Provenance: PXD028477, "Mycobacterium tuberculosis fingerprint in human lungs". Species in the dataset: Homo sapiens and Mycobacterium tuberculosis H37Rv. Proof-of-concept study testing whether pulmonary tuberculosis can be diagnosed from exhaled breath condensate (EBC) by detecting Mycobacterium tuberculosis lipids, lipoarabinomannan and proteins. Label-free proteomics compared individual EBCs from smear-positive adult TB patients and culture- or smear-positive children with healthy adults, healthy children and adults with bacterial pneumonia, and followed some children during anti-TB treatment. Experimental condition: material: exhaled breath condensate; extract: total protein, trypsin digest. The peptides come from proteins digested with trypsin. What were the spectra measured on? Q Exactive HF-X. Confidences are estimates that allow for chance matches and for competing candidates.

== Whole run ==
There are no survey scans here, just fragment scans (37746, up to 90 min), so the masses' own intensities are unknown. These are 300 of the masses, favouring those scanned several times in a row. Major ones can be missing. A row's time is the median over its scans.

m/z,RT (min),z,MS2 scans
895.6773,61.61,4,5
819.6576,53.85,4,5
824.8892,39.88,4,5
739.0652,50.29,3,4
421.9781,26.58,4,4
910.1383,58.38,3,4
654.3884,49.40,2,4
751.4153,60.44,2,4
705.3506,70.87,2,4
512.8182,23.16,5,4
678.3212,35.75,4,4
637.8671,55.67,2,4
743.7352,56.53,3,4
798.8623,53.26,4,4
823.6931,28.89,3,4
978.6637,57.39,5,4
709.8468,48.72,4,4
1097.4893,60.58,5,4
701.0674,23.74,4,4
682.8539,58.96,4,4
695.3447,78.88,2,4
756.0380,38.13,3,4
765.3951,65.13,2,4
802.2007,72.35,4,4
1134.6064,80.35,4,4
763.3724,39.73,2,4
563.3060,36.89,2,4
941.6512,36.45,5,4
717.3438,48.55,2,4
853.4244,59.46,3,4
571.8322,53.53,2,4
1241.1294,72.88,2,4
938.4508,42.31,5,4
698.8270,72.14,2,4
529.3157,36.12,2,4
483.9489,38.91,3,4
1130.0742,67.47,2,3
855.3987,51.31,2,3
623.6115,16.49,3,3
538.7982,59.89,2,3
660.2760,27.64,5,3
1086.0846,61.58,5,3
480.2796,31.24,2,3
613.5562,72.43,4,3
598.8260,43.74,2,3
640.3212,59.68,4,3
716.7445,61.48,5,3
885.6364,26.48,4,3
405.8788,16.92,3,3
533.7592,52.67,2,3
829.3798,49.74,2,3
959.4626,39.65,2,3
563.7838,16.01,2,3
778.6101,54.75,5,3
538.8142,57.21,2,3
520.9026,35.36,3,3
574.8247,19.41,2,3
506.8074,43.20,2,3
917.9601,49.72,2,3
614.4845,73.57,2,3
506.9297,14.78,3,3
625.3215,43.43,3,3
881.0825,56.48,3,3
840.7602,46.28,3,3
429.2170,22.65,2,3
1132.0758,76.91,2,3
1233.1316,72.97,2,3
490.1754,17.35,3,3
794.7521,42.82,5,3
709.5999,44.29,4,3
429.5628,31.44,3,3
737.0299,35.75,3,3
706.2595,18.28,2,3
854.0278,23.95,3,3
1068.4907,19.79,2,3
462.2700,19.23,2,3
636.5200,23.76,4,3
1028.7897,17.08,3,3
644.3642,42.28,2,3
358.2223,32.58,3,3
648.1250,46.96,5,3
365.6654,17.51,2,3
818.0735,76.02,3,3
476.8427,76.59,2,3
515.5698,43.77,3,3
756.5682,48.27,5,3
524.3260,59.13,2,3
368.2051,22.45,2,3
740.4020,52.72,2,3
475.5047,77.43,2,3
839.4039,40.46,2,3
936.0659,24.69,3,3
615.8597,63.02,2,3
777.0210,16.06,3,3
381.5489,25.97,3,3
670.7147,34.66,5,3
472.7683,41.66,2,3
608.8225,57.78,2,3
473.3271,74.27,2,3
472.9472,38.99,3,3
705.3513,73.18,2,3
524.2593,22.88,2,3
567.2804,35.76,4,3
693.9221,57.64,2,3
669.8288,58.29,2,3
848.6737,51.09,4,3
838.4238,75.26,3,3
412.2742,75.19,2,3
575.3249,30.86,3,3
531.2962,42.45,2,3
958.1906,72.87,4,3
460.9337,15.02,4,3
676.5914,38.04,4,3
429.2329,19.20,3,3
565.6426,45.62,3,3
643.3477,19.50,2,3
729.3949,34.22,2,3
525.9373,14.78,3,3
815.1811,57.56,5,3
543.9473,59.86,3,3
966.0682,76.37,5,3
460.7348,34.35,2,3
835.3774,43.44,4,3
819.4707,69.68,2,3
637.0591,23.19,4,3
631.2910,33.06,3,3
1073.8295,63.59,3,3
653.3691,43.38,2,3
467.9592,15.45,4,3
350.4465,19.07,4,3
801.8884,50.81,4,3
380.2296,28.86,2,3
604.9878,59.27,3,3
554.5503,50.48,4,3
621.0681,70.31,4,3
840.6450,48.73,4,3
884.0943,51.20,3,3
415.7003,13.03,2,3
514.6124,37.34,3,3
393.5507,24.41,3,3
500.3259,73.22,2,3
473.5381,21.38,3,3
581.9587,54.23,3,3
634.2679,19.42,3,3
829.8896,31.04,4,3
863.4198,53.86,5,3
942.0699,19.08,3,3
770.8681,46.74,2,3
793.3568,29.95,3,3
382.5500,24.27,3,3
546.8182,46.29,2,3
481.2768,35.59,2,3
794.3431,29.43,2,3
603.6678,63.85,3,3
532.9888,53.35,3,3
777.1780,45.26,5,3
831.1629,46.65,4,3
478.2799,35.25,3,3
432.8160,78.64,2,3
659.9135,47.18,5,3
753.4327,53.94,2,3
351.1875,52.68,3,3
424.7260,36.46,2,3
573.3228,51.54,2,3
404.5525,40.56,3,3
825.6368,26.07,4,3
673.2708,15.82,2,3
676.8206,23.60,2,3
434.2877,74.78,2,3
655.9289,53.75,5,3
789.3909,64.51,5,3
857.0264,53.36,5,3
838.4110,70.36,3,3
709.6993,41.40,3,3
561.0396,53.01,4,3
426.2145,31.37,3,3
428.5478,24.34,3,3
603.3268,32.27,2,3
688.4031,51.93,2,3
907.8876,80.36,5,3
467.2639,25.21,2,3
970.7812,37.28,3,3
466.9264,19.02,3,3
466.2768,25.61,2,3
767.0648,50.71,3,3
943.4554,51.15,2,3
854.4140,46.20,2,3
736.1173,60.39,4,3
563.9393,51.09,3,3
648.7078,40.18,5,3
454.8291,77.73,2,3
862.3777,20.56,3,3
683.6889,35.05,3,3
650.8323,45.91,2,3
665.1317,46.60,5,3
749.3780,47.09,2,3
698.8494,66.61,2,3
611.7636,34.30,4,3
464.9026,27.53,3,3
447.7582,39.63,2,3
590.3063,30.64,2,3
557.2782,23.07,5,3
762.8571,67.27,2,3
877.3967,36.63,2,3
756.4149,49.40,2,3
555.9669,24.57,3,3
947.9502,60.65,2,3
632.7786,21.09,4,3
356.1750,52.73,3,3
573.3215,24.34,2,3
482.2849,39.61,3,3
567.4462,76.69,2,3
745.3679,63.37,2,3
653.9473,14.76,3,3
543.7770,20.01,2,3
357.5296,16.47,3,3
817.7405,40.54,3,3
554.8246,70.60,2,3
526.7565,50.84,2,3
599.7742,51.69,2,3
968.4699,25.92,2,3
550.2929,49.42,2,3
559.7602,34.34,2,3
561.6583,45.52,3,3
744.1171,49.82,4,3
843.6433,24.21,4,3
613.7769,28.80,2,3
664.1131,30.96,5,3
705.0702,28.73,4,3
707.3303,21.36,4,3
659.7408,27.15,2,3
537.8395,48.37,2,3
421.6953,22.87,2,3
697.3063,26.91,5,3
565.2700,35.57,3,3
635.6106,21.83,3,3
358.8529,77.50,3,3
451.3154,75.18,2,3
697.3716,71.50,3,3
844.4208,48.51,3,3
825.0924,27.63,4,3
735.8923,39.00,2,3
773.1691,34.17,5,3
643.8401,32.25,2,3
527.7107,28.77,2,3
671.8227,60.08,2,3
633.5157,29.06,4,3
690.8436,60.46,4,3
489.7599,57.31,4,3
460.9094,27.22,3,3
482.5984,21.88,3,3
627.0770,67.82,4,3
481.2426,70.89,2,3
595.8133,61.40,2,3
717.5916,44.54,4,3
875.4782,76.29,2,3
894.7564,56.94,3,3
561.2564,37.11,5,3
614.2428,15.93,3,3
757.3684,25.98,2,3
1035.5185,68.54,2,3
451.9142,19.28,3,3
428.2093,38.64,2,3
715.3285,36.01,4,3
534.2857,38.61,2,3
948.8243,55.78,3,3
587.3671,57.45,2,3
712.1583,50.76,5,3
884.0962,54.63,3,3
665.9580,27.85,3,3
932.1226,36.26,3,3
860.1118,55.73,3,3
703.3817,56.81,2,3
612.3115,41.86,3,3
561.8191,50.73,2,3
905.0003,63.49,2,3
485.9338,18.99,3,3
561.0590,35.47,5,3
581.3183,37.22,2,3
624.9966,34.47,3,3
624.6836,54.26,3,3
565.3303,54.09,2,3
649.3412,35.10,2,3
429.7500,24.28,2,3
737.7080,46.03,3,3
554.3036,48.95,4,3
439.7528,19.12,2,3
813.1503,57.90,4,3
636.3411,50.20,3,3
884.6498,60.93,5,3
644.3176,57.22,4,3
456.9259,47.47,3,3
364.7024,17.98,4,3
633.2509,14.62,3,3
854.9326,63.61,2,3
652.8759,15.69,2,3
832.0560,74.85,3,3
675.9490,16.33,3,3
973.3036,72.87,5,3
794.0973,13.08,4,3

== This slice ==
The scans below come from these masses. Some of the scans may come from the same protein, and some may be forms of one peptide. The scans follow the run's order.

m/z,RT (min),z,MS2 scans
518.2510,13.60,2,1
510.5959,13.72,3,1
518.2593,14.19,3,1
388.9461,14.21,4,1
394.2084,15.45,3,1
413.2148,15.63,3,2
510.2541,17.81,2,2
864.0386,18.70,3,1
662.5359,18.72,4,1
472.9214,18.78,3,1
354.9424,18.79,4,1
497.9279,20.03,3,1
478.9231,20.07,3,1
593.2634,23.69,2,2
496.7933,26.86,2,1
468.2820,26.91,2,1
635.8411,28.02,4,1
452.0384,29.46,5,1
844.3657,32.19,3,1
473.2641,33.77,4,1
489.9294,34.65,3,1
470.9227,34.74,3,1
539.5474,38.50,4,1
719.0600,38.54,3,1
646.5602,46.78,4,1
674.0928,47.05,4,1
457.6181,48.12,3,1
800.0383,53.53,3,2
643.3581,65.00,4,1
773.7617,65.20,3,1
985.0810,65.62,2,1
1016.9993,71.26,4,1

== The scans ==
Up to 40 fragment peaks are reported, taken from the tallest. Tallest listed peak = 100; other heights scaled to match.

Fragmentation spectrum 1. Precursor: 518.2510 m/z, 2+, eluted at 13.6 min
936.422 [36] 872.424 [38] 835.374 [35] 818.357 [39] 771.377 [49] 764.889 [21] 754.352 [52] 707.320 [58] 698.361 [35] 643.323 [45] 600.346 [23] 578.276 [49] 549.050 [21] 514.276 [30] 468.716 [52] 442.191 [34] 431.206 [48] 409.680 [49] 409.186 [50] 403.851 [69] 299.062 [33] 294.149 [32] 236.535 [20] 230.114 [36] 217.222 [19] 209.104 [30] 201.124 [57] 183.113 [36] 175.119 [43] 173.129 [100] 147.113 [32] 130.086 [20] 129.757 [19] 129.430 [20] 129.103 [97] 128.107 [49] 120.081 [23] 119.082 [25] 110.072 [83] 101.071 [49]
Interpreted peaks:
101.071 → Q immonium
110.072 → H immonium
120.081 → F immonium
129.103 → y1-H2O
130.086 → y1-NH3
147.113 → y1
173.129 → a2
183.113 → b2-H2O
201.124 → b2
230.114 → int. TQ
294.149 → y2
409.186 → y6-H2O^2
409.680 → y6-NH3^2
431.206 → y3
468.716 → y7^2
514.276 → y4-CH4SO
578.276 → y4
643.323 → y5-CH4SO
707.320 → y5
771.377 → y6-CH4SO
818.357 → y6-NH3
835.374 → y6
872.424 → y7-CH4SO
936.422 → y7
Ranking:
#1 VTQEFHM(ox)K (confident, 99%)
Source protein: Apolipoprotein B-100 (APOB, P04114)

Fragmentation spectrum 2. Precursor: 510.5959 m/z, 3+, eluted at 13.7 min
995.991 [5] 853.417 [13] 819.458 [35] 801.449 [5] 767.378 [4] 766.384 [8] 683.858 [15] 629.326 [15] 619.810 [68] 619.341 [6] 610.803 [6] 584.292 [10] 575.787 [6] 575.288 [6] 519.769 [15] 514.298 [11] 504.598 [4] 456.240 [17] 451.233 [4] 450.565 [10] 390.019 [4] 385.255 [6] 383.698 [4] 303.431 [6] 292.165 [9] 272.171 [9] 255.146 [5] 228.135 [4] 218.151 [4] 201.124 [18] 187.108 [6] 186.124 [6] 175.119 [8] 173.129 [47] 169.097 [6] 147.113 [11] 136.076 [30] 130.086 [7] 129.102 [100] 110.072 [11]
Interpreted peaks:
110.072 → H immonium
136.076 → Y immonium
175.119 → y1
255.146 → y2-NH3
272.171 → y2
292.165 → b2
383.698 → y6^2
385.255 → y3
451.233 → b7^2
456.240 → y11^3
514.298 → y4
519.769 → y8^2
575.288 → y9-H2O^2
575.787 → y9-H2O^2 13C
584.292 → y9^2
610.803 → y10-H2O^2
619.810 → y10^2
629.326 → y5
683.858 → y11^2
766.384 → y6
853.417 → y7
Ranking:
#1 YKAEK(cam)SHDELPR (fairly confident, 90%)
Source protein: Apolipoprotein B-100 (APOB, P04114)

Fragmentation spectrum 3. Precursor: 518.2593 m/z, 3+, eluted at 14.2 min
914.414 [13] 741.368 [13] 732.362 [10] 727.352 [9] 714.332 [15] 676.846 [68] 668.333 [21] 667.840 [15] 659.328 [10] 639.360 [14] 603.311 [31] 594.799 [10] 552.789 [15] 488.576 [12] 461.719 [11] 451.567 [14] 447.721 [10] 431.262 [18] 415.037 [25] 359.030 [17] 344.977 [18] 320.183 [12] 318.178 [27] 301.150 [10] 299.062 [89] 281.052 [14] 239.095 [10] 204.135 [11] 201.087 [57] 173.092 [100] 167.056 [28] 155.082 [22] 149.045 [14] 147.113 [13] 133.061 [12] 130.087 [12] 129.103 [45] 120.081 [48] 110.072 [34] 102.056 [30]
Interpreted peaks:
102.056 → E immonium
110.072 → H immonium
120.081 → F immonium
129.103 → y1-H2O
130.087 → y1-NH3
147.113 → y1
173.092 → a2
201.087 → b2
204.135 → y2
301.150 → y3-NH3
318.178 → y3
320.183 → y6^2
431.262 → y4
451.567 → y12^3
552.789 → y10^2
594.799 → y11-NH3^2
603.311 → y11^2
639.360 → y6
667.840 → y12-H2O^2
668.333 → y12-NH3^2
676.846 → y12^2
732.362 → y13-H2O^2
741.368 → y13^2
914.414 → b8
Ranking:
#1 AEFTGRHDAHLNGK (confident, 99%)
Source protein: Apolipoprotein B-100 (APOB, P04114)

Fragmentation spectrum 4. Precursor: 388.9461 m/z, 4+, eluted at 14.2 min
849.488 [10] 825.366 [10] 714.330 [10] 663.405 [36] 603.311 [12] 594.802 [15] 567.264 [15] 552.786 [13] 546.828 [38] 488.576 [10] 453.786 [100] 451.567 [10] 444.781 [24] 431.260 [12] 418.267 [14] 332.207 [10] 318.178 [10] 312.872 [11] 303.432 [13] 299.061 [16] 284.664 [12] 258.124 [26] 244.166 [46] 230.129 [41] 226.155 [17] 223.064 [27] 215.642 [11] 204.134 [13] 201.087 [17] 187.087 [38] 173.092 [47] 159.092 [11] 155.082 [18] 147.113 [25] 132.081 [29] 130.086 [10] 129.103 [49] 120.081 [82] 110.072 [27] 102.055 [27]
The same neutral mass as scan 3, in a different charge state and at about the same time. Recurring here: that scan's b2, y1, y2, y3, y4, y10^2, y11^2 and y12^3.
Interpreted peaks:
102.055 → E immonium
110.072 → H immonium
120.081 → F immonium
129.103 → y1-H2O
130.086 → y1-NH3
147.113 → y1
173.092 → a2
201.087 → b2
204.134 → y2
284.664 → y5^2
318.178 → y3
431.260 → y4
451.567 → y12^3
552.786 → y10^2
594.802 → y11-NH3^2
603.311 → y11^2
Ranking:
#1 AEFTGRHDAHLNGK (confident, 99%)
Source protein: Apolipoprotein B-100 (APOB, P04114)

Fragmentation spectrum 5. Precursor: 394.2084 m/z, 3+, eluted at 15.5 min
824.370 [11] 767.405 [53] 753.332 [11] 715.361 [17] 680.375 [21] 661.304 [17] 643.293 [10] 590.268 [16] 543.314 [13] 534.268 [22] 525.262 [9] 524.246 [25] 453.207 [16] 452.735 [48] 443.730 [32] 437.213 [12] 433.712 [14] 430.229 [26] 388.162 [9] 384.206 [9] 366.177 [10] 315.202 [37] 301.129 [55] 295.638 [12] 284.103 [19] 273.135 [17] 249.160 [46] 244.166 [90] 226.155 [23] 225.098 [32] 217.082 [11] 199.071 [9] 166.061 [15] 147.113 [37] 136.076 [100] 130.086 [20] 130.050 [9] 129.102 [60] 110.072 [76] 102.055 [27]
Interpreted peaks:
110.072 → H immonium
129.102 → y1-H2O
130.086 → y1-NH3
136.076 → Y immonium
147.113 → y1
225.098 → int. HS
226.155 → y2-H2O
244.166 → y2
249.160 → a2
273.135 → int. YH-CO
301.129 → int. YH
315.202 → y3
366.177 → int. HID
384.206 → y7^2
388.162 → int. YHS
430.229 → y4
433.712 → b7^2
437.213 → int. HIDA
443.730 → y8-H2O^2
452.735 → y8^2
453.207 → int. SHID
525.262 → y9-H2O^2
534.268 → y9^2
543.314 → y5
680.375 → y6
767.405 → y7
Ranking:
#1 IYHSHIDAPK (confident, 99%)
Source protein: Ceruloplasmin (CP, P00450)

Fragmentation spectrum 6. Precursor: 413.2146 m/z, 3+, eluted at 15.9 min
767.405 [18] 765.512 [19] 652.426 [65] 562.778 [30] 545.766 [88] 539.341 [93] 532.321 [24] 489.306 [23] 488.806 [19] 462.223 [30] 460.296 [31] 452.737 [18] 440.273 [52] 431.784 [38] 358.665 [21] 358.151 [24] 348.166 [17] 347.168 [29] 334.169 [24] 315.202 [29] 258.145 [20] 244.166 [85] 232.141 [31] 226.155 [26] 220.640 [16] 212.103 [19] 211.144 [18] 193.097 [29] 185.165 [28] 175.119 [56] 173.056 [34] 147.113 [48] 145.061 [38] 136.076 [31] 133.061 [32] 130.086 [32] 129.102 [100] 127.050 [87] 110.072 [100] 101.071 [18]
Interpreted peaks:
110.072 → H immonium
129.102 → y1-H2O
130.086 → y1-NH3
136.076 → Y immonium
147.113 → y1
226.155 → y2-H2O
244.166 → y2
315.202 → y3
348.166 → b5^2
462.223 → b7^2
562.778 → y9^2
767.405 → y7
Ranking:
#1 IYH(cam)SHIDAPK (tentative, 40%)
#2 (cam)-IYHSHIDAPK (doubtful, 15%)
Too few site-determining ions to place the modification firmly.
Source protein: Ceruloplasmin (CP, P00450), if the peptide is right

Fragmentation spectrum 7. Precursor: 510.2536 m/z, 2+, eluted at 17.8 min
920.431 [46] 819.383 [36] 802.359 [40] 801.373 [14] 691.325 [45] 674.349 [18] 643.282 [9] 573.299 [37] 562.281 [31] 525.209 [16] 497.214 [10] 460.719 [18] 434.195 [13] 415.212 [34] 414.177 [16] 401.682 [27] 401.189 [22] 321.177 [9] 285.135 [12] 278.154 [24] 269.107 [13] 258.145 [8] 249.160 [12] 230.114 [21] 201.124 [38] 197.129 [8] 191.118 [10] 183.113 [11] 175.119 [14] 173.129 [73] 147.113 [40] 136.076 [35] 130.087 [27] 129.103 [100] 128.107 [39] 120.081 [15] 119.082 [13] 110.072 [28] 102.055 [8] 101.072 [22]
Compared with scan 1, the neutral mass is about 15.99 Da lighter. Recurring here: scan 1's b2 and y1. Moved by the same mass: scan 1's y2 to 278.154, y3 to 415.212, y4 to 562.281, y5 to 691.325, y6 to 819.383.
Interpreted peaks:
101.072 → Q immonium
102.055 → E immonium
110.072 → H immonium
120.081 → F immonium
129.103 → y1-H2O
130.087 → y1-NH3
147.113 → y1
173.129 → a2
183.113 → b2-H2O
201.124 → b2
230.114 → int. TQ
269.107 → int. HM
278.154 → y2
285.135 → int. FH
401.189 → y6-H2O^2
401.682 → y6-NH3^2
414.177 → int. EFH
415.212 → y3
460.719 → y7^2
562.281 → y4
691.325 → y5
801.373 → y6-H2O
802.359 → y6-NH3
819.383 → y6
920.431 → y7
Ranking:
#1 VTQEFHMK (confident, 99%)
Source protein: Apolipoprotein B-100 (APOB, P04114)

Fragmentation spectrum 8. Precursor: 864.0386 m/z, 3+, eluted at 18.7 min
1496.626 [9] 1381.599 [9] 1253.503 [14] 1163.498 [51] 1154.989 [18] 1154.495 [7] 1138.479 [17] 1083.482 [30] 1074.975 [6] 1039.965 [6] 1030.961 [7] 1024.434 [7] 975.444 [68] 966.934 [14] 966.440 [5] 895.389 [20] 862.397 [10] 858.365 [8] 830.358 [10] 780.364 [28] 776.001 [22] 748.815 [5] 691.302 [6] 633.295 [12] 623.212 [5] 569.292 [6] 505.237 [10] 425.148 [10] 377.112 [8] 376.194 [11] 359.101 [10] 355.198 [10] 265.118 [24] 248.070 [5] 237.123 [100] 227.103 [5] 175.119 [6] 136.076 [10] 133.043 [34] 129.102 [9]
Interpreted peaks:
133.043 → C(cam) immonium
136.076 → Y immonium
175.119 → y1
227.103 → int. EP
237.123 → a2
248.070 → int. C(cam)S
265.118 → b2
355.198 → int. PEK
359.101 → int. C(cam)SE-H2O
376.194 → y3
377.112 → int. C(cam)SE
425.148 → b3
505.237 → y4
569.292 → int. PEKVD
623.212 → b5-H2O
633.295 → y5
691.302 → y11^2
748.815 → y12^2
776.001 → y19^3
780.364 → y6
830.358 → y20^3
858.365 → precursor-NH3^3
862.397 → y14^2
895.389 → y7
966.440 → y16-H2O^2
966.934 → y16-NH3^2
975.444 → y16^2
1024.434 → y8
1030.961 → y17-H2O^2
1039.965 → y17^2
1074.975 → y18-NH3^2
1083.482 → y18^2
1138.479 → y9
1154.495 → y19-H2O^2
1154.989 → y19-NH3^2
1163.498 → y19^2
1253.503 → y10
1381.599 → y11
1496.626 → y12
Ranking:
#1 TYC(cam)SEPEKVDKDNEDFQESNR (confident, 99%)
Source protein: Ceruloplasmin (CP, P00450)

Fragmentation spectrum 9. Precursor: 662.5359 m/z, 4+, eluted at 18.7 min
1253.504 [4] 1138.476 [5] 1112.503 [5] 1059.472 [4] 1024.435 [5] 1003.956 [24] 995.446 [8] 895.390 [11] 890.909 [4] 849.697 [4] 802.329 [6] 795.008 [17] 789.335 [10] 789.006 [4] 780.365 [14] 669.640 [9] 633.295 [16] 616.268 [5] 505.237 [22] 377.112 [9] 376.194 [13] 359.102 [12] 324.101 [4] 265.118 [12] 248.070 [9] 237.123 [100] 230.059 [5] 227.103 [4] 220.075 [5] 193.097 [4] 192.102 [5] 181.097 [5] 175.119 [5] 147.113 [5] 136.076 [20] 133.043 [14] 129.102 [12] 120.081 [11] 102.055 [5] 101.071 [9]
Interpreted peaks:
101.071 → Q immonium
102.055 → E immonium
120.081 → F immonium
133.043 → C(cam) immonium
136.076 → Y immonium
175.119 → y1
220.075 → int. C(cam)S-CO
227.103 → int. EP
230.059 → int. C(cam)S-H2O
237.123 → a2
248.070 → int. C(cam)S
265.118 → b2
324.101 → int. YC(cam)
359.102 → int. C(cam)SE-H2O
376.194 → y3
377.112 → int. C(cam)SE
505.237 → y4
616.268 → y5-NH3
633.295 → y5
669.640 → y16^3
780.365 → y6
795.008 → y19^3
890.909 → y14^2
895.390 → y7
995.446 → y16-NH3^2
1003.956 → y16^2
1024.435 → y8
1059.472 → y17-H2O^2
1138.476 → y9
1253.504 → y10
Ranking:
#1 TYC(cam)SEPEK(cam)VDKDNEDFQESNR (doubtful, 35%)
#2 TYC(cam)SEPEKVDK(cam)DNEDFQESNR (doubtful, 35%)
Too few site-determining ions to place the modification firmly.
Source protein: Ceruloplasmin (CP, P00450), if the peptide is right

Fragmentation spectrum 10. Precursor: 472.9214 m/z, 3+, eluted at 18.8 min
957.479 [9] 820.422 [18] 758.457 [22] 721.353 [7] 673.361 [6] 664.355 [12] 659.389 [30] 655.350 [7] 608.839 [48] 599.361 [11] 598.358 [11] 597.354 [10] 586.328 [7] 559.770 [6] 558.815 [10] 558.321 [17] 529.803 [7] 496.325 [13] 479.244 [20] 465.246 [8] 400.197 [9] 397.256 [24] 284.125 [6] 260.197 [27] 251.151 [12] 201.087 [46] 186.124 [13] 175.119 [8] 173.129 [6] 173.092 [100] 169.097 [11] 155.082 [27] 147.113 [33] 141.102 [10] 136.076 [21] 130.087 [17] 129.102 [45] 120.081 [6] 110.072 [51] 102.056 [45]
Interpreted peaks:
102.056 → E immonium
110.072 → H immonium
129.102 → y1-H2O
130.087 → y1-NH3
136.076 → Y immonium
147.113 → y1
173.092 → a2
201.087 → b2
251.151 → int. HL
260.197 → y2
284.125 → b3-H2O
397.256 → y3
400.197 → int. YVH
496.325 → y4
529.803 → y8^2
608.839 → y10^2
659.389 → y5
664.355 → y11-H2O^2
673.361 → y11^2
758.457 → y6
Ranking:
#1 AETGDK(cam)VYVHLK (leaning, 70%)
Source protein: Ceruloplasmin (CP, P00450), if the peptide is right

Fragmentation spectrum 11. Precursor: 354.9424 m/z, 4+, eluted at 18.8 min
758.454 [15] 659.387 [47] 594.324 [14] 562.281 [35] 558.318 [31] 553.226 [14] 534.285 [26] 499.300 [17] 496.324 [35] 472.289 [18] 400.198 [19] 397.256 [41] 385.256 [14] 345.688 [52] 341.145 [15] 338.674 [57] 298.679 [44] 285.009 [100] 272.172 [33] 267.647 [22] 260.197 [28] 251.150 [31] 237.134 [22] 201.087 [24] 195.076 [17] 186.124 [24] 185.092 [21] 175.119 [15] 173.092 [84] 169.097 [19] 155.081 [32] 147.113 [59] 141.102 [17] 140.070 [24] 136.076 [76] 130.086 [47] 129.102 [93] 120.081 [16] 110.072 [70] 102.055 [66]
Interpreted peaks:
102.055 → E immonium
110.072 → H immonium
129.102 → y1-H2O
130.086 → y1-NH3
136.076 → Y immonium
147.113 → y1
173.092 → a2
201.087 → b2
237.134 → int. VH
251.150 → int. HL
260.197 → y2
341.145 → b4-H2O
397.256 → y3
400.198 → int. YVH
472.289 → y7^2
496.324 → y4
558.318 → y9^2
659.387 → y5
758.454 → y6
Ranking:
#1 AETGDK(cam)VYVHLK (fairly confident, 85%)
Source protein: Ceruloplasmin (CP, P00450)

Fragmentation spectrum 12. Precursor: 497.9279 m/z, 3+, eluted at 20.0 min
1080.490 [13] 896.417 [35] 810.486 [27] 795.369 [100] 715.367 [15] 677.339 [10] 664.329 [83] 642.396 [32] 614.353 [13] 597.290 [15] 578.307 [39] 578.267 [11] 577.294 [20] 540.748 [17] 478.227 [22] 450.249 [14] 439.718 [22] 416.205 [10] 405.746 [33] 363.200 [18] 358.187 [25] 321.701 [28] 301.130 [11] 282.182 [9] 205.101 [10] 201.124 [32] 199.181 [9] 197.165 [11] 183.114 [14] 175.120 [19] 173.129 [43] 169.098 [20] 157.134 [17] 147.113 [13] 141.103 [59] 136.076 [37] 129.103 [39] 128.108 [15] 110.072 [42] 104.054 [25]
Interpreted peaks:
110.072 → H immonium
136.076 → Y immonium
141.103 → b2-H2O^2
175.120 → y1
282.182 → b2-NH3
358.187 → y5^2
439.718 → y6^2
450.249 → y3
540.748 → y8^2
578.307 → y4
597.290 → y9^2
614.353 → b5
715.367 → y5
1080.490 → y8
Ranking:
#1 K(cam)IISDYHQQFR (tentative, 60%)
#2 (cam)-KIISDYHQQFR (doubtful, 5%)
Too few site-determining ions to place the modification firmly.
Source protein: Apolipoprotein B-100 (APOB, P04114), if the peptide is right

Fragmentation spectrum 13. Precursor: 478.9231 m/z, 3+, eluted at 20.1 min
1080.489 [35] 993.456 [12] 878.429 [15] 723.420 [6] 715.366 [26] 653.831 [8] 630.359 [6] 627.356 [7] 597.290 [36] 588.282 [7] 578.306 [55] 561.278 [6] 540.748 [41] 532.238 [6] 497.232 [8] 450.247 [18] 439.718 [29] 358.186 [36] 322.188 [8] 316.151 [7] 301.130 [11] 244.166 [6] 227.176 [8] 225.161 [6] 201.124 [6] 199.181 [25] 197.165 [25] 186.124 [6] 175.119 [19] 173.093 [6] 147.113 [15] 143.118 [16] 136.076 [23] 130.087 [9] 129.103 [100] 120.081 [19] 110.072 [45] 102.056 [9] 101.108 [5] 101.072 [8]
Interpreted peaks:
101.072 → Q immonium
101.108 → a1
110.072 → H immonium
120.081 → F immonium
136.076 → Y immonium
175.119 → y1
199.181 → int. II-CO
201.124 → int. IS
225.161 → b2-NH3
227.176 → int. II
301.130 → int. YH
316.151 → int. ISD
322.188 → y2
358.186 → y5^2
439.718 → y6^2
450.247 → y3
497.232 → y7^2
532.238 → y8-NH3^2
540.748 → y8^2
561.278 → y4-NH3
578.306 → y4
588.282 → y9-H2O^2
597.290 → y9^2
653.831 → y10^2
715.366 → y5
878.429 → y6
993.456 → y7
1080.489 → y8
Ranking:
#1 KIISDYHQQFR (confident, 99%)
Source protein: Apolipoprotein B-100 (APOB, P04114)

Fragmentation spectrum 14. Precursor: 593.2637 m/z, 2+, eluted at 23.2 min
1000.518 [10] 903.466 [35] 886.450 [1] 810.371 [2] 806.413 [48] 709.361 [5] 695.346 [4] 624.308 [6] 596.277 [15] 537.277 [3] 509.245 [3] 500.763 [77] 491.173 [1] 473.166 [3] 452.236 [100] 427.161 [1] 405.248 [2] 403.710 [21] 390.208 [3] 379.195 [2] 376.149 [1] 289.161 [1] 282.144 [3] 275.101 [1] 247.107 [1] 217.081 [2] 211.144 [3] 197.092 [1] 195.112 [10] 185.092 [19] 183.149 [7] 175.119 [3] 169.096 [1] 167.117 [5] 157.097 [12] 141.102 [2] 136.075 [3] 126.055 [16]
Interpreted peaks:
136.075 → Y immonium
175.119 → y1
275.101 → b2-H2O
289.161 → y2
376.149 → b3
390.208 → y3
473.166 → b4-H2O
491.173 → b4
537.277 → y4
624.308 → y5
695.346 → y6
810.371 → y7
Ranking:
#1 EYT(-h2o)DASFTNR (doubtful, 25%)
#2 E(-h2o)YTDASFTNR (doubtful, 10%)
Too few site-determining ions to place the modification firmly.
Source protein: Ceruloplasmin (CP, P00450), if the peptide is right

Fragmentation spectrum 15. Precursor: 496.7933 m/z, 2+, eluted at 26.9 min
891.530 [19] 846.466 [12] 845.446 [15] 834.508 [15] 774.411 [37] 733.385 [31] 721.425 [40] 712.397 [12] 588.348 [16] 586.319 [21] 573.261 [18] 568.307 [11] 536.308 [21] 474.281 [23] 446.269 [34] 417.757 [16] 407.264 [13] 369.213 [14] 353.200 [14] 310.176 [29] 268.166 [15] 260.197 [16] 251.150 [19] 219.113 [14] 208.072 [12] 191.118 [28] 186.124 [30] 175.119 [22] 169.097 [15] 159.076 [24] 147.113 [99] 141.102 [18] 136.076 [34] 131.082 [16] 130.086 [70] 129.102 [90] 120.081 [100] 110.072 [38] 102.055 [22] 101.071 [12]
Interpreted peaks:
102.055 → E immonium
120.081 → F immonium
129.102 → y1-H2O
130.086 → y1-NH3
131.082 → a2
147.113 → y1
159.076 → b2
260.197 → y2
407.264 → y3
417.757 → y6^2
446.269 → y7^2
536.308 → y4
568.307 → b5-H2O
586.319 → b5
721.425 → y5
733.385 → b6
834.508 → y6
846.466 → b7
891.530 → y7
Ranking:
#1 TGLK(cam)EFLK (leaning, 75%)
Source protein: Apolipoprotein B-100 (APOB, P04114), if the peptide is right

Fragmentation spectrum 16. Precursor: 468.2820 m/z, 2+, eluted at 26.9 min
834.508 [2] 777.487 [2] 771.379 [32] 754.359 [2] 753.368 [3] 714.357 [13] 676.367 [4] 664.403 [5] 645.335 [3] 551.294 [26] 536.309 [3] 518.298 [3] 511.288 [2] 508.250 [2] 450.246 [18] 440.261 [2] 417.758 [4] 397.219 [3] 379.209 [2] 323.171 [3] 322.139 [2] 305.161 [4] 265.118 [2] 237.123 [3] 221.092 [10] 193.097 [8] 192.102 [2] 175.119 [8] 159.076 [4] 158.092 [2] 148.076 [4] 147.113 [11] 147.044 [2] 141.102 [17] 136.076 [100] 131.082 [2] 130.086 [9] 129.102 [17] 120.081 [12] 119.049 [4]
Interpreted peaks:
120.081 → F immonium
129.102 → y1-H2O
130.086 → y1-NH3
131.082 → a2
147.113 → y1
159.076 → b2
417.758 → y7^2
511.288 → b5-H2O
518.298 → y4-H2O
536.309 → y4
664.403 → y5
676.367 → b6
777.487 → y6
834.508 → y7
Ranking:
#1 TGLKEFLK (confident, 99%)
Source protein: Apolipoprotein B-100 (APOB, P04114)

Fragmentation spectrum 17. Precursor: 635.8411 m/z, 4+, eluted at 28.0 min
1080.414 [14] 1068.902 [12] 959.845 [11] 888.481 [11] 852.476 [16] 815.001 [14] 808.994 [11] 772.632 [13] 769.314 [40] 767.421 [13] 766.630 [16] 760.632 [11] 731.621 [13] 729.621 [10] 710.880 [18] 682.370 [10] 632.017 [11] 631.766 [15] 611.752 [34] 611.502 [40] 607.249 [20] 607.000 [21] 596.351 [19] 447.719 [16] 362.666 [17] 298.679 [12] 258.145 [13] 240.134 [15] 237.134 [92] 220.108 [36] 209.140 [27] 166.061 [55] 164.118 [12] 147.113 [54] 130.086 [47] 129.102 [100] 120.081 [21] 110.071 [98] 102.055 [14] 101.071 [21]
Interpreted peaks:
101.071 → Q immonium
102.055 → E immonium
110.071 → H immonium
129.102 → y1-H2O
130.086 → y1-NH3
147.113 → y1
362.666 → b6^2
447.719 → b8^2
682.370 → y12^2
710.880 → y13^2
767.421 → y14^2
852.476 → y16^2
888.481 → y8
Ranking:
#1 KAEEEHLGILGPQLHADVGDK(cam)VK (doubtful, 30%)
Source protein: Ceruloplasmin (CP, P00450), if the peptide is right

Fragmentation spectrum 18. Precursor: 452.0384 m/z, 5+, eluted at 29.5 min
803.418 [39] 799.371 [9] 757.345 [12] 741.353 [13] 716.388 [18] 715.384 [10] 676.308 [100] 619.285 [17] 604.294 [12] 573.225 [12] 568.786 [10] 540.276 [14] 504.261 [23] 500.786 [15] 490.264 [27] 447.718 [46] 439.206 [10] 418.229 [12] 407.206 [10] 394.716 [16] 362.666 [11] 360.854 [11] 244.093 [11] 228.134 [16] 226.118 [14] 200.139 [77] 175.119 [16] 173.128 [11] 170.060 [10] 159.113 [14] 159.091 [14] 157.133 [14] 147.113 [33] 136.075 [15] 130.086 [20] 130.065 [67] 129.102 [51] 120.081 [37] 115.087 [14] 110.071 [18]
Interpreted peaks:
110.071 → H immonium
129.102 → y1-H2O
130.086 → y1-NH3
147.113 → y1
200.139 → b2
362.666 → b6^2
418.229 → y4
439.206 → b8-NH3^2
447.718 → b8^2
504.261 → b9^2
540.276 → y10^2
568.786 → y11^2
604.294 → y6
741.353 → y7
Ranking:
#1 KAEEEHLGILGPQLHADVGDK (confident, 99%)
Source protein: Ceruloplasmin (CP, P00450)

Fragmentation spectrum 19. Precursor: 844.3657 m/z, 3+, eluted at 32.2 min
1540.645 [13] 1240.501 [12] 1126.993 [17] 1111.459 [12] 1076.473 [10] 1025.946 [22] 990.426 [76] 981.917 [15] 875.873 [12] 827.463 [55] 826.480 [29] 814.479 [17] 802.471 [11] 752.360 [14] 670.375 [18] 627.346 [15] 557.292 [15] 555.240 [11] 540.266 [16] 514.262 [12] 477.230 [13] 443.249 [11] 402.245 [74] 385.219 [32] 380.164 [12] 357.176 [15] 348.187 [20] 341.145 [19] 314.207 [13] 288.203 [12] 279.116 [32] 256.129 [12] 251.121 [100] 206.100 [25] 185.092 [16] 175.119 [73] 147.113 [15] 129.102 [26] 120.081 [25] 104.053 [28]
Interpreted peaks:
104.053 → M immonium
120.081 → F immonium
129.102 → y1-H2O
147.113 → y1
251.121 → a2
279.116 → b2
341.145 → int. PDQ
348.187 → y3
380.164 → b3
477.230 → y4
555.240 → int. PDQVD
752.360 → y6
875.873 → y14-NH3^2
981.917 → y16-NH3^2
990.426 → y16^2
1025.946 → y17^2
1076.473 → y18^2
1111.459 → y9
1126.993 → y19^2
1240.501 → y10
1540.645 → y12
Ranking:
#1 MFTTAPDQVDK(cam)EDEDFQESNK (leaning, 70%)
Source protein: Ceruloplasmin (CP, P00450), if the peptide is right

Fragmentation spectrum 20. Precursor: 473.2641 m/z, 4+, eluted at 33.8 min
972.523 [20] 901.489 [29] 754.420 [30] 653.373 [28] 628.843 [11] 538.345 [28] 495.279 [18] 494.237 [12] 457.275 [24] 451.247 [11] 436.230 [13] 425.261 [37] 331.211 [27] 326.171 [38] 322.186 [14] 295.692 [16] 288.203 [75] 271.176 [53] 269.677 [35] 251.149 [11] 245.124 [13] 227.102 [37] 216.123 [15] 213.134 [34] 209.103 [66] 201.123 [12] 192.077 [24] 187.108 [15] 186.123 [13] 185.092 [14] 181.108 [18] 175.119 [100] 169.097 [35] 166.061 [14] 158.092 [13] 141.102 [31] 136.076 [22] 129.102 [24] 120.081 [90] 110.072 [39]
Interpreted peaks:
110.072 → H immonium
120.081 → F immonium
141.102 → int. PA-CO
158.092 → y1-NH3
169.097 → int. PA
175.119 → y1
181.108 → a2
185.092 → int. SP
209.103 → b2
213.134 → y3^2
251.149 → int. HL
269.677 → y4^2
271.176 → y2-NH3
288.203 → y2
322.186 → b3
425.261 → y3
436.230 → b4
451.247 → y7^2
495.279 → b9^2
538.345 → y4
653.373 → y5
754.420 → y6
901.489 → y7
972.523 → y8
Ranking:
#1 AHLNIK(cam)SPAFTDLHLR (leaning, 70%)
Source protein: Apolipoprotein B-100 (APOB, P04114), if the peptide is right

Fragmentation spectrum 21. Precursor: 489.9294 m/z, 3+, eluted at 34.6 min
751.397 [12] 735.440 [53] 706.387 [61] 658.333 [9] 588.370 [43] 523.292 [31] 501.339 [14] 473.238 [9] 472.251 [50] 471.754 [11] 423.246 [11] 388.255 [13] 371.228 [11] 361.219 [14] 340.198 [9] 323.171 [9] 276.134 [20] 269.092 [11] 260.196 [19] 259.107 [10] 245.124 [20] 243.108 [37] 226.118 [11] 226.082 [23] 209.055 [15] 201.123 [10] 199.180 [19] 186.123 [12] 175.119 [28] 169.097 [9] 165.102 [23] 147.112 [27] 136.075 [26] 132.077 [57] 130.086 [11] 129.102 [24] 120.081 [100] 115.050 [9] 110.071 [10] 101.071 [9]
Interpreted peaks:
101.071 → Q immonium
120.081 → F immonium
136.075 → Y immonium
175.119 → y1
259.107 → b2-NH3
276.134 → b2
340.198 → int. PGK(cam)
523.292 → y9^2
706.387 → y6
Ranking:
#1 FQFPGK(cam)PGIYTR (tentative, 40%)
Source protein: Apolipoprotein B-100 (APOB, P04114), if the peptide is right

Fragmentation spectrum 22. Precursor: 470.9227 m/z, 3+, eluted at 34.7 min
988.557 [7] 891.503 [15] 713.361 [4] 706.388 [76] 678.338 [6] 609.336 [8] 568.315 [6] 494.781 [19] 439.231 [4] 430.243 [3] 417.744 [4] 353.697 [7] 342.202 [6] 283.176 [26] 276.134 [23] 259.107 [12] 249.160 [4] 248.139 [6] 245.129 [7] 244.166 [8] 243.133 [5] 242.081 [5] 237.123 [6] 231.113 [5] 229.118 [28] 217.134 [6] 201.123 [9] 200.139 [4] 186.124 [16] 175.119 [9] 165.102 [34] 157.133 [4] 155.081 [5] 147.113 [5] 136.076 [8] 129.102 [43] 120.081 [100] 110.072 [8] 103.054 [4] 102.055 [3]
Interpreted peaks:
120.081 → F immonium
136.076 → Y immonium
155.081 → int. PG
175.119 → y1
186.124 → int. GK
217.134 → int. FP-CO
245.129 → int. FP
248.139 → a2
259.107 → b2-NH3
276.134 → b2
283.176 → int. PGK
353.697 → y6^2
417.744 → y7^2
430.243 → int. FPGK
439.231 → y3
494.781 → y9^2
568.315 → y10^2
609.336 → y5
706.388 → y6
891.503 → y8
988.557 → y9
Ranking:
#1 FQFPGKPGIYTR (confident, 99%)
Source protein: Apolipoprotein B-100 (APOB, P04114)

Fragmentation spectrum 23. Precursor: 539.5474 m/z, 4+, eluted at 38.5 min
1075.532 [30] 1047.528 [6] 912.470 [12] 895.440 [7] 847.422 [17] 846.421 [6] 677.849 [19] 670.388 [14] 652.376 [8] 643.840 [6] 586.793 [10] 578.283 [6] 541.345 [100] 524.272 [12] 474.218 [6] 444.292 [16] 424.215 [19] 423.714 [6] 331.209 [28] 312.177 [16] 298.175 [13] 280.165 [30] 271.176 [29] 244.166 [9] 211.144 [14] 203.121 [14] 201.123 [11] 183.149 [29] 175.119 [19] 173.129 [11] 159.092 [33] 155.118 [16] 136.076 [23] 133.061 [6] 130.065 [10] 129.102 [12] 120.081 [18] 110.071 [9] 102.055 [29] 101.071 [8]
Interpreted peaks:
102.055 → E immonium
110.071 → H immonium
120.081 → F immonium
136.076 → Y immonium
173.129 → a2
175.119 → y1
183.149 → int. PL-CO
201.123 → b2
211.144 → int. PL
271.176 → y5^2
280.165 → int. PLS-H2O
298.175 → int. PLS
331.209 → y3
444.292 → y4
541.345 → y5
578.283 → b10-NH3^2
586.793 → b10^2
652.376 → y6-H2O
670.388 → y6
677.849 → b12-H2O^2
895.440 → b8-NH3
912.470 → b8
1075.532 → b9
Ranking:
#1 VTFHNK(cam)GAYPLSIEPIGVR (tentative, 50%)
#2 VTFH(cam)NKGAYPLSIEPIGVR (doubtful, 15%)
Too few site-determining ions to place the modification firmly.
Source protein: Ceruloplasmin (CP, P00450), if the peptide is right

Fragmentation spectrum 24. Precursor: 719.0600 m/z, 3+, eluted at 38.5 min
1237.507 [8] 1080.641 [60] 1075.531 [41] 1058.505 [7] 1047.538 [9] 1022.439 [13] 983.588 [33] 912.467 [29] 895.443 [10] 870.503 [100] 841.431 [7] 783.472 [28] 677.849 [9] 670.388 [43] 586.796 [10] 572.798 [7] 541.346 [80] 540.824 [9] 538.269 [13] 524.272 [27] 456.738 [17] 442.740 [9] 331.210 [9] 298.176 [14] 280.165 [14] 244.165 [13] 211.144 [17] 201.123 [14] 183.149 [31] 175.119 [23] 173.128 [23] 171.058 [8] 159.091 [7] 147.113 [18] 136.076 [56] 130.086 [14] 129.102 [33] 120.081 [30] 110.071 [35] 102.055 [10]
Interpreted peaks:
102.055 → E immonium
110.071 → H immonium
120.081 → F immonium
136.076 → Y immonium
173.128 → a2
175.119 → y1
183.149 → int. PL-CO
201.123 → b2
211.144 → int. PL
280.165 → int. PLS-H2O
298.176 → int. PLS
331.210 → y3
456.738 → b8^2
538.269 → b9^2
540.824 → y10^2
541.346 → y5
586.796 → b10^2
670.388 → y6
677.849 → b12-H2O^2
783.472 → y7
841.431 → b7
870.503 → y8
895.443 → b8-NH3
912.467 → b8
983.588 → y9
1047.538 → a9
1058.505 → b9-NH3
1075.531 → b9
1080.641 → y10
Ranking:
#1 VTFHNK(cam)GAYPLSIEPIGVR (tentative, 55%)
#2 VTFH(cam)NKGAYPLSIEPIGVR (doubtful, 15%)
Too few site-determining ions to place the modification firmly.
Source protein: Ceruloplasmin (CP, P00450), if the peptide is right

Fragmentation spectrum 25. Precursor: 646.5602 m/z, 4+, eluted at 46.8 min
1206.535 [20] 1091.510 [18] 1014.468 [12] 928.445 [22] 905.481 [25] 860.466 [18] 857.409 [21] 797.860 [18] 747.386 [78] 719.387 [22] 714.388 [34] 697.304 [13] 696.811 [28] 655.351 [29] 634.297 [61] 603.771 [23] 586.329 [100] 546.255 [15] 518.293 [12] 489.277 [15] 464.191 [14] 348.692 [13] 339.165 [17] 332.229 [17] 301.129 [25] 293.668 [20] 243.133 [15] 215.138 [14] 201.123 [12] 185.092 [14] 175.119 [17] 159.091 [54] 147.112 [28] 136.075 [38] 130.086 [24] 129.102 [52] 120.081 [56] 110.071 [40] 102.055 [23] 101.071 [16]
Interpreted peaks:
102.055 → E immonium
110.071 → H immonium
129.102 → y1-H2O
130.086 → y1-NH3
136.075 → Y immonium
147.112 → y1
159.091 → W immonium
215.138 → int. IE-CO
243.133 → int. IE
301.129 → b2
332.229 → y2
464.191 → b3
518.293 → y4
546.255 → y9^2
603.771 → y10^2
634.297 → b5
655.351 → y5
696.811 → y11^2
719.387 → a6
747.386 → b6
797.860 → y13^2
857.409 → y7
860.466 → b7
928.445 → y8
1091.510 → y9
1206.535 → y10
Ranking:
#1 HYYIGIIETTWDYASDHGEK(cam)K (fairly confident, 90%)
Source protein: Ceruloplasmin (CP, P00450)

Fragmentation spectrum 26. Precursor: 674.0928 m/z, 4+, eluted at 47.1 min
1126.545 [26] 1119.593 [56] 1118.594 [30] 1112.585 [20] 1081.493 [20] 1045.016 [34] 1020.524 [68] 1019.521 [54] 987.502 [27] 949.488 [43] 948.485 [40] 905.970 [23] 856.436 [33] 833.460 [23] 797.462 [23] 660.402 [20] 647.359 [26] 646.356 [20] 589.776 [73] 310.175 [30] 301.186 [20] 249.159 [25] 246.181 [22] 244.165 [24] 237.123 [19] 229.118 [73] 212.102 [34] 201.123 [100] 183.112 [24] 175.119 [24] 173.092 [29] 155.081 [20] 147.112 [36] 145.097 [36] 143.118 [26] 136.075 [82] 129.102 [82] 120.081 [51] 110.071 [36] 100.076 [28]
Interpreted peaks:
110.071 → H immonium
136.075 → Y immonium
145.097 → a2
155.081 → b2-H2O
173.092 → b2
175.119 → y1
212.102 → b3-H2O
660.402 → y6
797.462 → y7
856.436 → y13^2
905.970 → y14^2
987.502 → y15^2
1045.016 → y16^2
1112.585 → y9
1126.545 → y17^2
Ranking:
#1 ATGVLYDYVNK(cam)YHWEHTGLTLR (doubtful, 30%)
#2 ATGVLYDYVNKYH(cam)WEHTGLTLR (doubtful, 10%)
Too few site-determining ions to place the modification firmly.
Source protein: Apolipoprotein B-100 (APOB, P04114), if the peptide is right

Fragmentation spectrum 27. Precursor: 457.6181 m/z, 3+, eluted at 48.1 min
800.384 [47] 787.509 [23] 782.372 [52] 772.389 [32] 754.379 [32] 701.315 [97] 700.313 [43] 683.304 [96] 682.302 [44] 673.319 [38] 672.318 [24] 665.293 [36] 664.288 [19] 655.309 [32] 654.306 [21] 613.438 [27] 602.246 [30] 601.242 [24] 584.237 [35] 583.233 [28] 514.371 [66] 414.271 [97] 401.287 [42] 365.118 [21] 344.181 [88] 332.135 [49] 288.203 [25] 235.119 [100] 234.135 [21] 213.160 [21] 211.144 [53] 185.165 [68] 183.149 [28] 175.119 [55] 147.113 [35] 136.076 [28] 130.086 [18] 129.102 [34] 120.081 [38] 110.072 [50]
Interpreted peaks:
120.081 → F immonium
129.102 → y1-H2O
130.086 → y1-NH3
147.113 → y1
185.165 → a2
213.160 → b2
414.271 → y4
787.509 → y7
Ranking:
#1 VLADK(cam)FIIPGLK (doubtful, 35%)
Source protein: Apolipoprotein B-100 (APOB, P04114), if the peptide is right

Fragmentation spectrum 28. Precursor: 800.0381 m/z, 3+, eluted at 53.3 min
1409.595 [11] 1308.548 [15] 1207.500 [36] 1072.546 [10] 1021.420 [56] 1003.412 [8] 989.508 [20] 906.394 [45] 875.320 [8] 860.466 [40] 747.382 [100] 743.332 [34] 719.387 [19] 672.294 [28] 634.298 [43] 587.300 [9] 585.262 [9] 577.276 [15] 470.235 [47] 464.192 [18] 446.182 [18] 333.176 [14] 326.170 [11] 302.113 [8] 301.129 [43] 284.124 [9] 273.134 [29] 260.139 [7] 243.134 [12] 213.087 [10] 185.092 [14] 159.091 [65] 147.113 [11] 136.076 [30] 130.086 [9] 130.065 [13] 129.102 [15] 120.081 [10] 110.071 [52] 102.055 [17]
Compared with scan 25, the neutral mass is about 185.12 Da lighter. The peaks in common include scan 25's b2, b3, b5, b6, b7 and y1. Moved by the same mass: scan 25's y4 to 333.176 (y3 here), y5 to 470.235 (y4 here), y7 to 672.294 (y6 here), y8 to 743.332 (y7 here), y9 to 906.394 (y8 here).
Interpreted peaks:
102.055 → E immonium
110.071 → H immonium
129.102 → y1-H2O
130.086 → y1-NH3
136.076 → Y immonium
147.113 → y1
159.091 → W immonium
243.134 → int. IE
273.134 → a2
301.129 → b2
302.113 → int. WD
333.176 → y3
446.182 → b3-H2O
464.192 → b3
470.235 → y4
577.276 → b4
585.262 → y5
587.300 → b10-H2O^2
634.298 → b5
672.294 → y6
719.387 → a6
743.332 → y7
747.382 → b6
860.466 → b7
906.394 → y8
989.508 → b8
1003.412 → y9-H2O
1021.420 → y9
1072.546 → b9-H2O
1207.500 → y10
1308.548 → y11
1409.595 → y12
Ranking:
#1 HYYIGIIETTWDYASDHGEK (confident, 99%)
Source protein: Ceruloplasmin (CP, P00450)

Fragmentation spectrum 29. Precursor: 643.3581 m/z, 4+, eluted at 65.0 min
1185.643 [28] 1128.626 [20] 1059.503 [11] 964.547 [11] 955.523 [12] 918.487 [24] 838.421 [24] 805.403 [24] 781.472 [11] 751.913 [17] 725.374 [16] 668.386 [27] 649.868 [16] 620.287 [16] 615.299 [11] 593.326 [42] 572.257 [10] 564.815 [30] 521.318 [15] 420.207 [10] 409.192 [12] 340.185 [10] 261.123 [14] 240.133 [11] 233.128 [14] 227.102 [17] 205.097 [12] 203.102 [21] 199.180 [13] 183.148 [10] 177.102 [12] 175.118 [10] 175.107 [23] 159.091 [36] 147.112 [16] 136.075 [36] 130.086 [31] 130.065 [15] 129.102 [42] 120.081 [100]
Interpreted peaks:
120.081 → F immonium
129.102 → y1-H2O
130.086 → y1-NH3
147.112 → y1
159.091 → W immonium
175.107 → a2
177.102 → int. GF-CO
203.102 → b2
205.097 → int. GF
420.207 → y4
564.815 → y10^2
593.326 → y11^2
620.287 → y6
649.868 → y12^2
751.913 → y14^2
805.403 → y7
918.487 → y8
955.523 → b8
1128.626 → y10
1185.643 → y11
Ranking:
#1 TTIEKPVWLGFLGPIIK(cam)AETGDK (fairly confident, 90%)
Source protein: Ceruloplasmin (CP, P00450)

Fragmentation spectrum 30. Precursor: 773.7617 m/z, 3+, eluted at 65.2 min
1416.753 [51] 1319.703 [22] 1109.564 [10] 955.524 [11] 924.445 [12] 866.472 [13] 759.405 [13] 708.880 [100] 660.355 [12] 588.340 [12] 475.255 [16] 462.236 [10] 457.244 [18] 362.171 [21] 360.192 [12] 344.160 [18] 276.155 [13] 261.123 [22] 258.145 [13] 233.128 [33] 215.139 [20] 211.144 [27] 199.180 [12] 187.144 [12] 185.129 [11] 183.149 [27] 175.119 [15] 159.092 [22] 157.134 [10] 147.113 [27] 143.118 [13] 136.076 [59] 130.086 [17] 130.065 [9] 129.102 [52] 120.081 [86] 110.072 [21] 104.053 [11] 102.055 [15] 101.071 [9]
Interpreted peaks:
102.055 → E immonium
120.081 → F immonium
129.102 → y1-H2O
130.086 → y1-NH3
136.076 → Y immonium
147.113 → y1
159.092 → W immonium
183.149 → a2
187.144 → int. TI-CO
211.144 → b2
215.139 → int. TI
233.128 → int. PY-CO
258.145 → y2-H2O
261.123 → int. PY
276.155 → y2
344.160 → int. PYT-H2O
362.171 → int. PYT
457.244 → b4-H2O
462.236 → y3
475.255 → b4
588.340 → b5
660.355 → y10^2
708.880 → y11^2
759.405 → y12^2
866.472 → y14^2
924.445 → y7
1109.564 → y8
1319.703 → y10
1416.753 → y11
Ranking:
#1 LPYTIITTPPLK(cam)DFSLWEK (leaning, 75%)
Source protein: Apolipoprotein B-100 (APOB, P04114), if the peptide is right

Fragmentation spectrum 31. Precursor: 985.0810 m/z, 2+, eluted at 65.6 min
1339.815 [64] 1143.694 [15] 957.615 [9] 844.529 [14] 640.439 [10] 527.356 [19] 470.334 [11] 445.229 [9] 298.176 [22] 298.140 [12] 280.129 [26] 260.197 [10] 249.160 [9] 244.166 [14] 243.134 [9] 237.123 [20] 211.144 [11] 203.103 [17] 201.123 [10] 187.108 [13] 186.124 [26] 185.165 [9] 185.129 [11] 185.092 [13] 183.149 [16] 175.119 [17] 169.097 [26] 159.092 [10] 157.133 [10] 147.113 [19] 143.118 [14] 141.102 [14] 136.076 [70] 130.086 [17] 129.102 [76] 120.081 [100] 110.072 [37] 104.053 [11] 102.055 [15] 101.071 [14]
Interpreted peaks:
102.055 → E immonium
120.081 → F immonium
129.102 → y1-H2O
130.086 → y1-NH3
147.113 → y1
159.092 → W immonium
183.149 → int. PI-CO
185.092 → b2-H2O
203.103 → b2
211.144 → int. PI
243.134 → int. IE
260.197 → y2
298.176 → b3-H2O
445.229 → b4
470.334 → y4
527.356 → y5
640.439 → y6
844.529 → y8
957.615 → y9
1143.694 → y10
1339.815 → y12
Ranking:
#1 TTIEK(cam)PVWLGFLGPIIK (fairly confident, 90%)
Source protein: Ceruloplasmin (CP, P00450)

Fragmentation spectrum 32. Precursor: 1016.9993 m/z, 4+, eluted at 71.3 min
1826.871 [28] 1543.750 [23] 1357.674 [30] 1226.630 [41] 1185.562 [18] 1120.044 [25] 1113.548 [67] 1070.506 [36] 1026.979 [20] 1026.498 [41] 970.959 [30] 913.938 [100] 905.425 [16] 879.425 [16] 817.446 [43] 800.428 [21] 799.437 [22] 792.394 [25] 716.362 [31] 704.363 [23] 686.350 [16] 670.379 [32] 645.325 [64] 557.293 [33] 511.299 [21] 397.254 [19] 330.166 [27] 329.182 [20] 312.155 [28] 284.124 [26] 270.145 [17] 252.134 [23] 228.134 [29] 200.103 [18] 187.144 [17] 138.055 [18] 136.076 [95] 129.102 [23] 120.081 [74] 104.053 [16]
Interpreted peaks:
104.053 → M immonium
120.081 → F immonium
129.102 → y1-H2O
136.076 → Y immonium
200.103 → int. AQ
228.134 → int. IN
252.134 → int. PAT-H2O
270.145 → int. PAT
284.124 → int. PGE
312.155 → b3-H2O
329.182 → int. TIN
330.166 → b3
397.254 → y3
511.299 → y4
557.293 → b5
645.325 → int. PATLFD
670.379 → b6
799.437 → b7-H2O
817.446 → b7
905.425 → y15-NH3^2
913.938 → y15^2
970.959 → y16^2
1070.506 → y18^2
1113.548 → y9
1120.044 → y19^2
1185.562 → y20^2
1226.630 → y10
1357.674 → y11
1543.750 → y12
Ranking:
#1 IDTINLFPATLFDAYMVAQNPGEWMLSC(cam)QNLNHLK (fairly confident, 90%)
Source protein: Ceruloplasmin (CP, P00450)

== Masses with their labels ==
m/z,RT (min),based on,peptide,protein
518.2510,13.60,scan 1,VTQEFHM(ox)K,APOB
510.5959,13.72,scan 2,YKAEK(cam)SHDELPR,APOB
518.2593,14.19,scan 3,AEFTGRHDAHLNGK,APOB
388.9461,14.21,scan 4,AEFTGRHDAHLNGK,APOB
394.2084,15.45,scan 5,IYHSHIDAPK,CP
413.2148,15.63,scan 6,IYH(cam)SHIDAPK (only a guess),"CP, if the peptide is right"
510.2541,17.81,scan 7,VTQEFHMK,APOB
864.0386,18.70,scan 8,TYC(cam)SEPEKVDKDNEDFQESNR,CP
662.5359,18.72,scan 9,TYC(cam)SEPEK(cam)VDKDNEDFQESNR (only a guess),"CP, if the peptide is right"
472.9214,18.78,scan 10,AETGDK(cam)VYVHLK (uncertain),"CP, if the peptide is right"
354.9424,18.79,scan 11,AETGDK(cam)VYVHLK,CP
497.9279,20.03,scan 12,K(cam)IISDYHQQFR (uncertain),"APOB, if the peptide is right"
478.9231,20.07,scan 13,KIISDYHQQFR,APOB
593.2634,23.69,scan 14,EYT(-h2o)DASFTNR (only a guess),"CP, if the peptide is right"
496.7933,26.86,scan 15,TGLK(cam)EFLK (uncertain),"APOB, if the peptide is right"
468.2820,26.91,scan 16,TGLKEFLK,APOB
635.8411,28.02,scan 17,KAEEEHLGILGPQLHADVGDK(cam)VK (only a guess),"CP, if the peptide is right"
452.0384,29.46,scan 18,KAEEEHLGILGPQLHADVGDK,CP
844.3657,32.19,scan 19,MFTTAPDQVDK(cam)EDEDFQESNK (uncertain),"CP, if the peptide is right"
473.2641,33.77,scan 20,AHLNIK(cam)SPAFTDLHLR (uncertain),"APOB, if the peptide is right"
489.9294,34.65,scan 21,FQFPGK(cam)PGIYTR (only a guess),"APOB, if the peptide is right"
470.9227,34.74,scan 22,FQFPGKPGIYTR,APOB
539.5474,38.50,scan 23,VTFHNK(cam)GAYPLSIEPIGVR (uncertain),"CP, if the peptide is right"
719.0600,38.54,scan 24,VTFHNK(cam)GAYPLSIEPIGVR (uncertain),"CP, if the peptide is right"
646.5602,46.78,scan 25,HYYIGIIETTWDYASDHGEK(cam)K,CP
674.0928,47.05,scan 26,ATGVLYDYVNK(cam)YHWEHTGLTLR (only a guess),"APOB, if the peptide is right"
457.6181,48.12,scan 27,VLADK(cam)FIIPGLK (only a guess),"APOB, if the peptide is right"
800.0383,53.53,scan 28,HYYIGIIETTWDYASDHGEK,CP
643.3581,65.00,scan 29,TTIEKPVWLGFLGPIIK(cam)AETGDK,CP
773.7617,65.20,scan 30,LPYTIITTPPLK(cam)DFSLWEK (uncertain),"APOB, if the peptide is right"
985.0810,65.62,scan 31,TTIEK(cam)PVWLGFLGPIIK,CP
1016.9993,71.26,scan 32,IDTINLFPATLFDAYMVAQNPGEWMLSC(cam)QNLNHLK,CP

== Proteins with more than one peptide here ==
- Scans 1, 2, 3, 4, 7, 13, 16 and 22: 6 peptides of Apolipoprotein B-100 (APOB, P04114). These scans cover residues 3015-3028, 3156-3163, 3233-3244, 4178-4185, 4202-4213 and 4486-4496 of its 4563 residues. Scans 12, 15, 20, 21, 26, 27 and 30 may belong here too.
- Scans 5, 8, 11, 18, 25, 28, 29, 31 and 32: 9 peptides of Ceruloplasmin (CP, P00450). These scans cover residues 23-43, 82-110, 178-187, 238-258, 311-345 and 799-819 of its 1065 residues. Scans 6, 9, 10, 14, 17, 19, 23 and 24 may belong here too.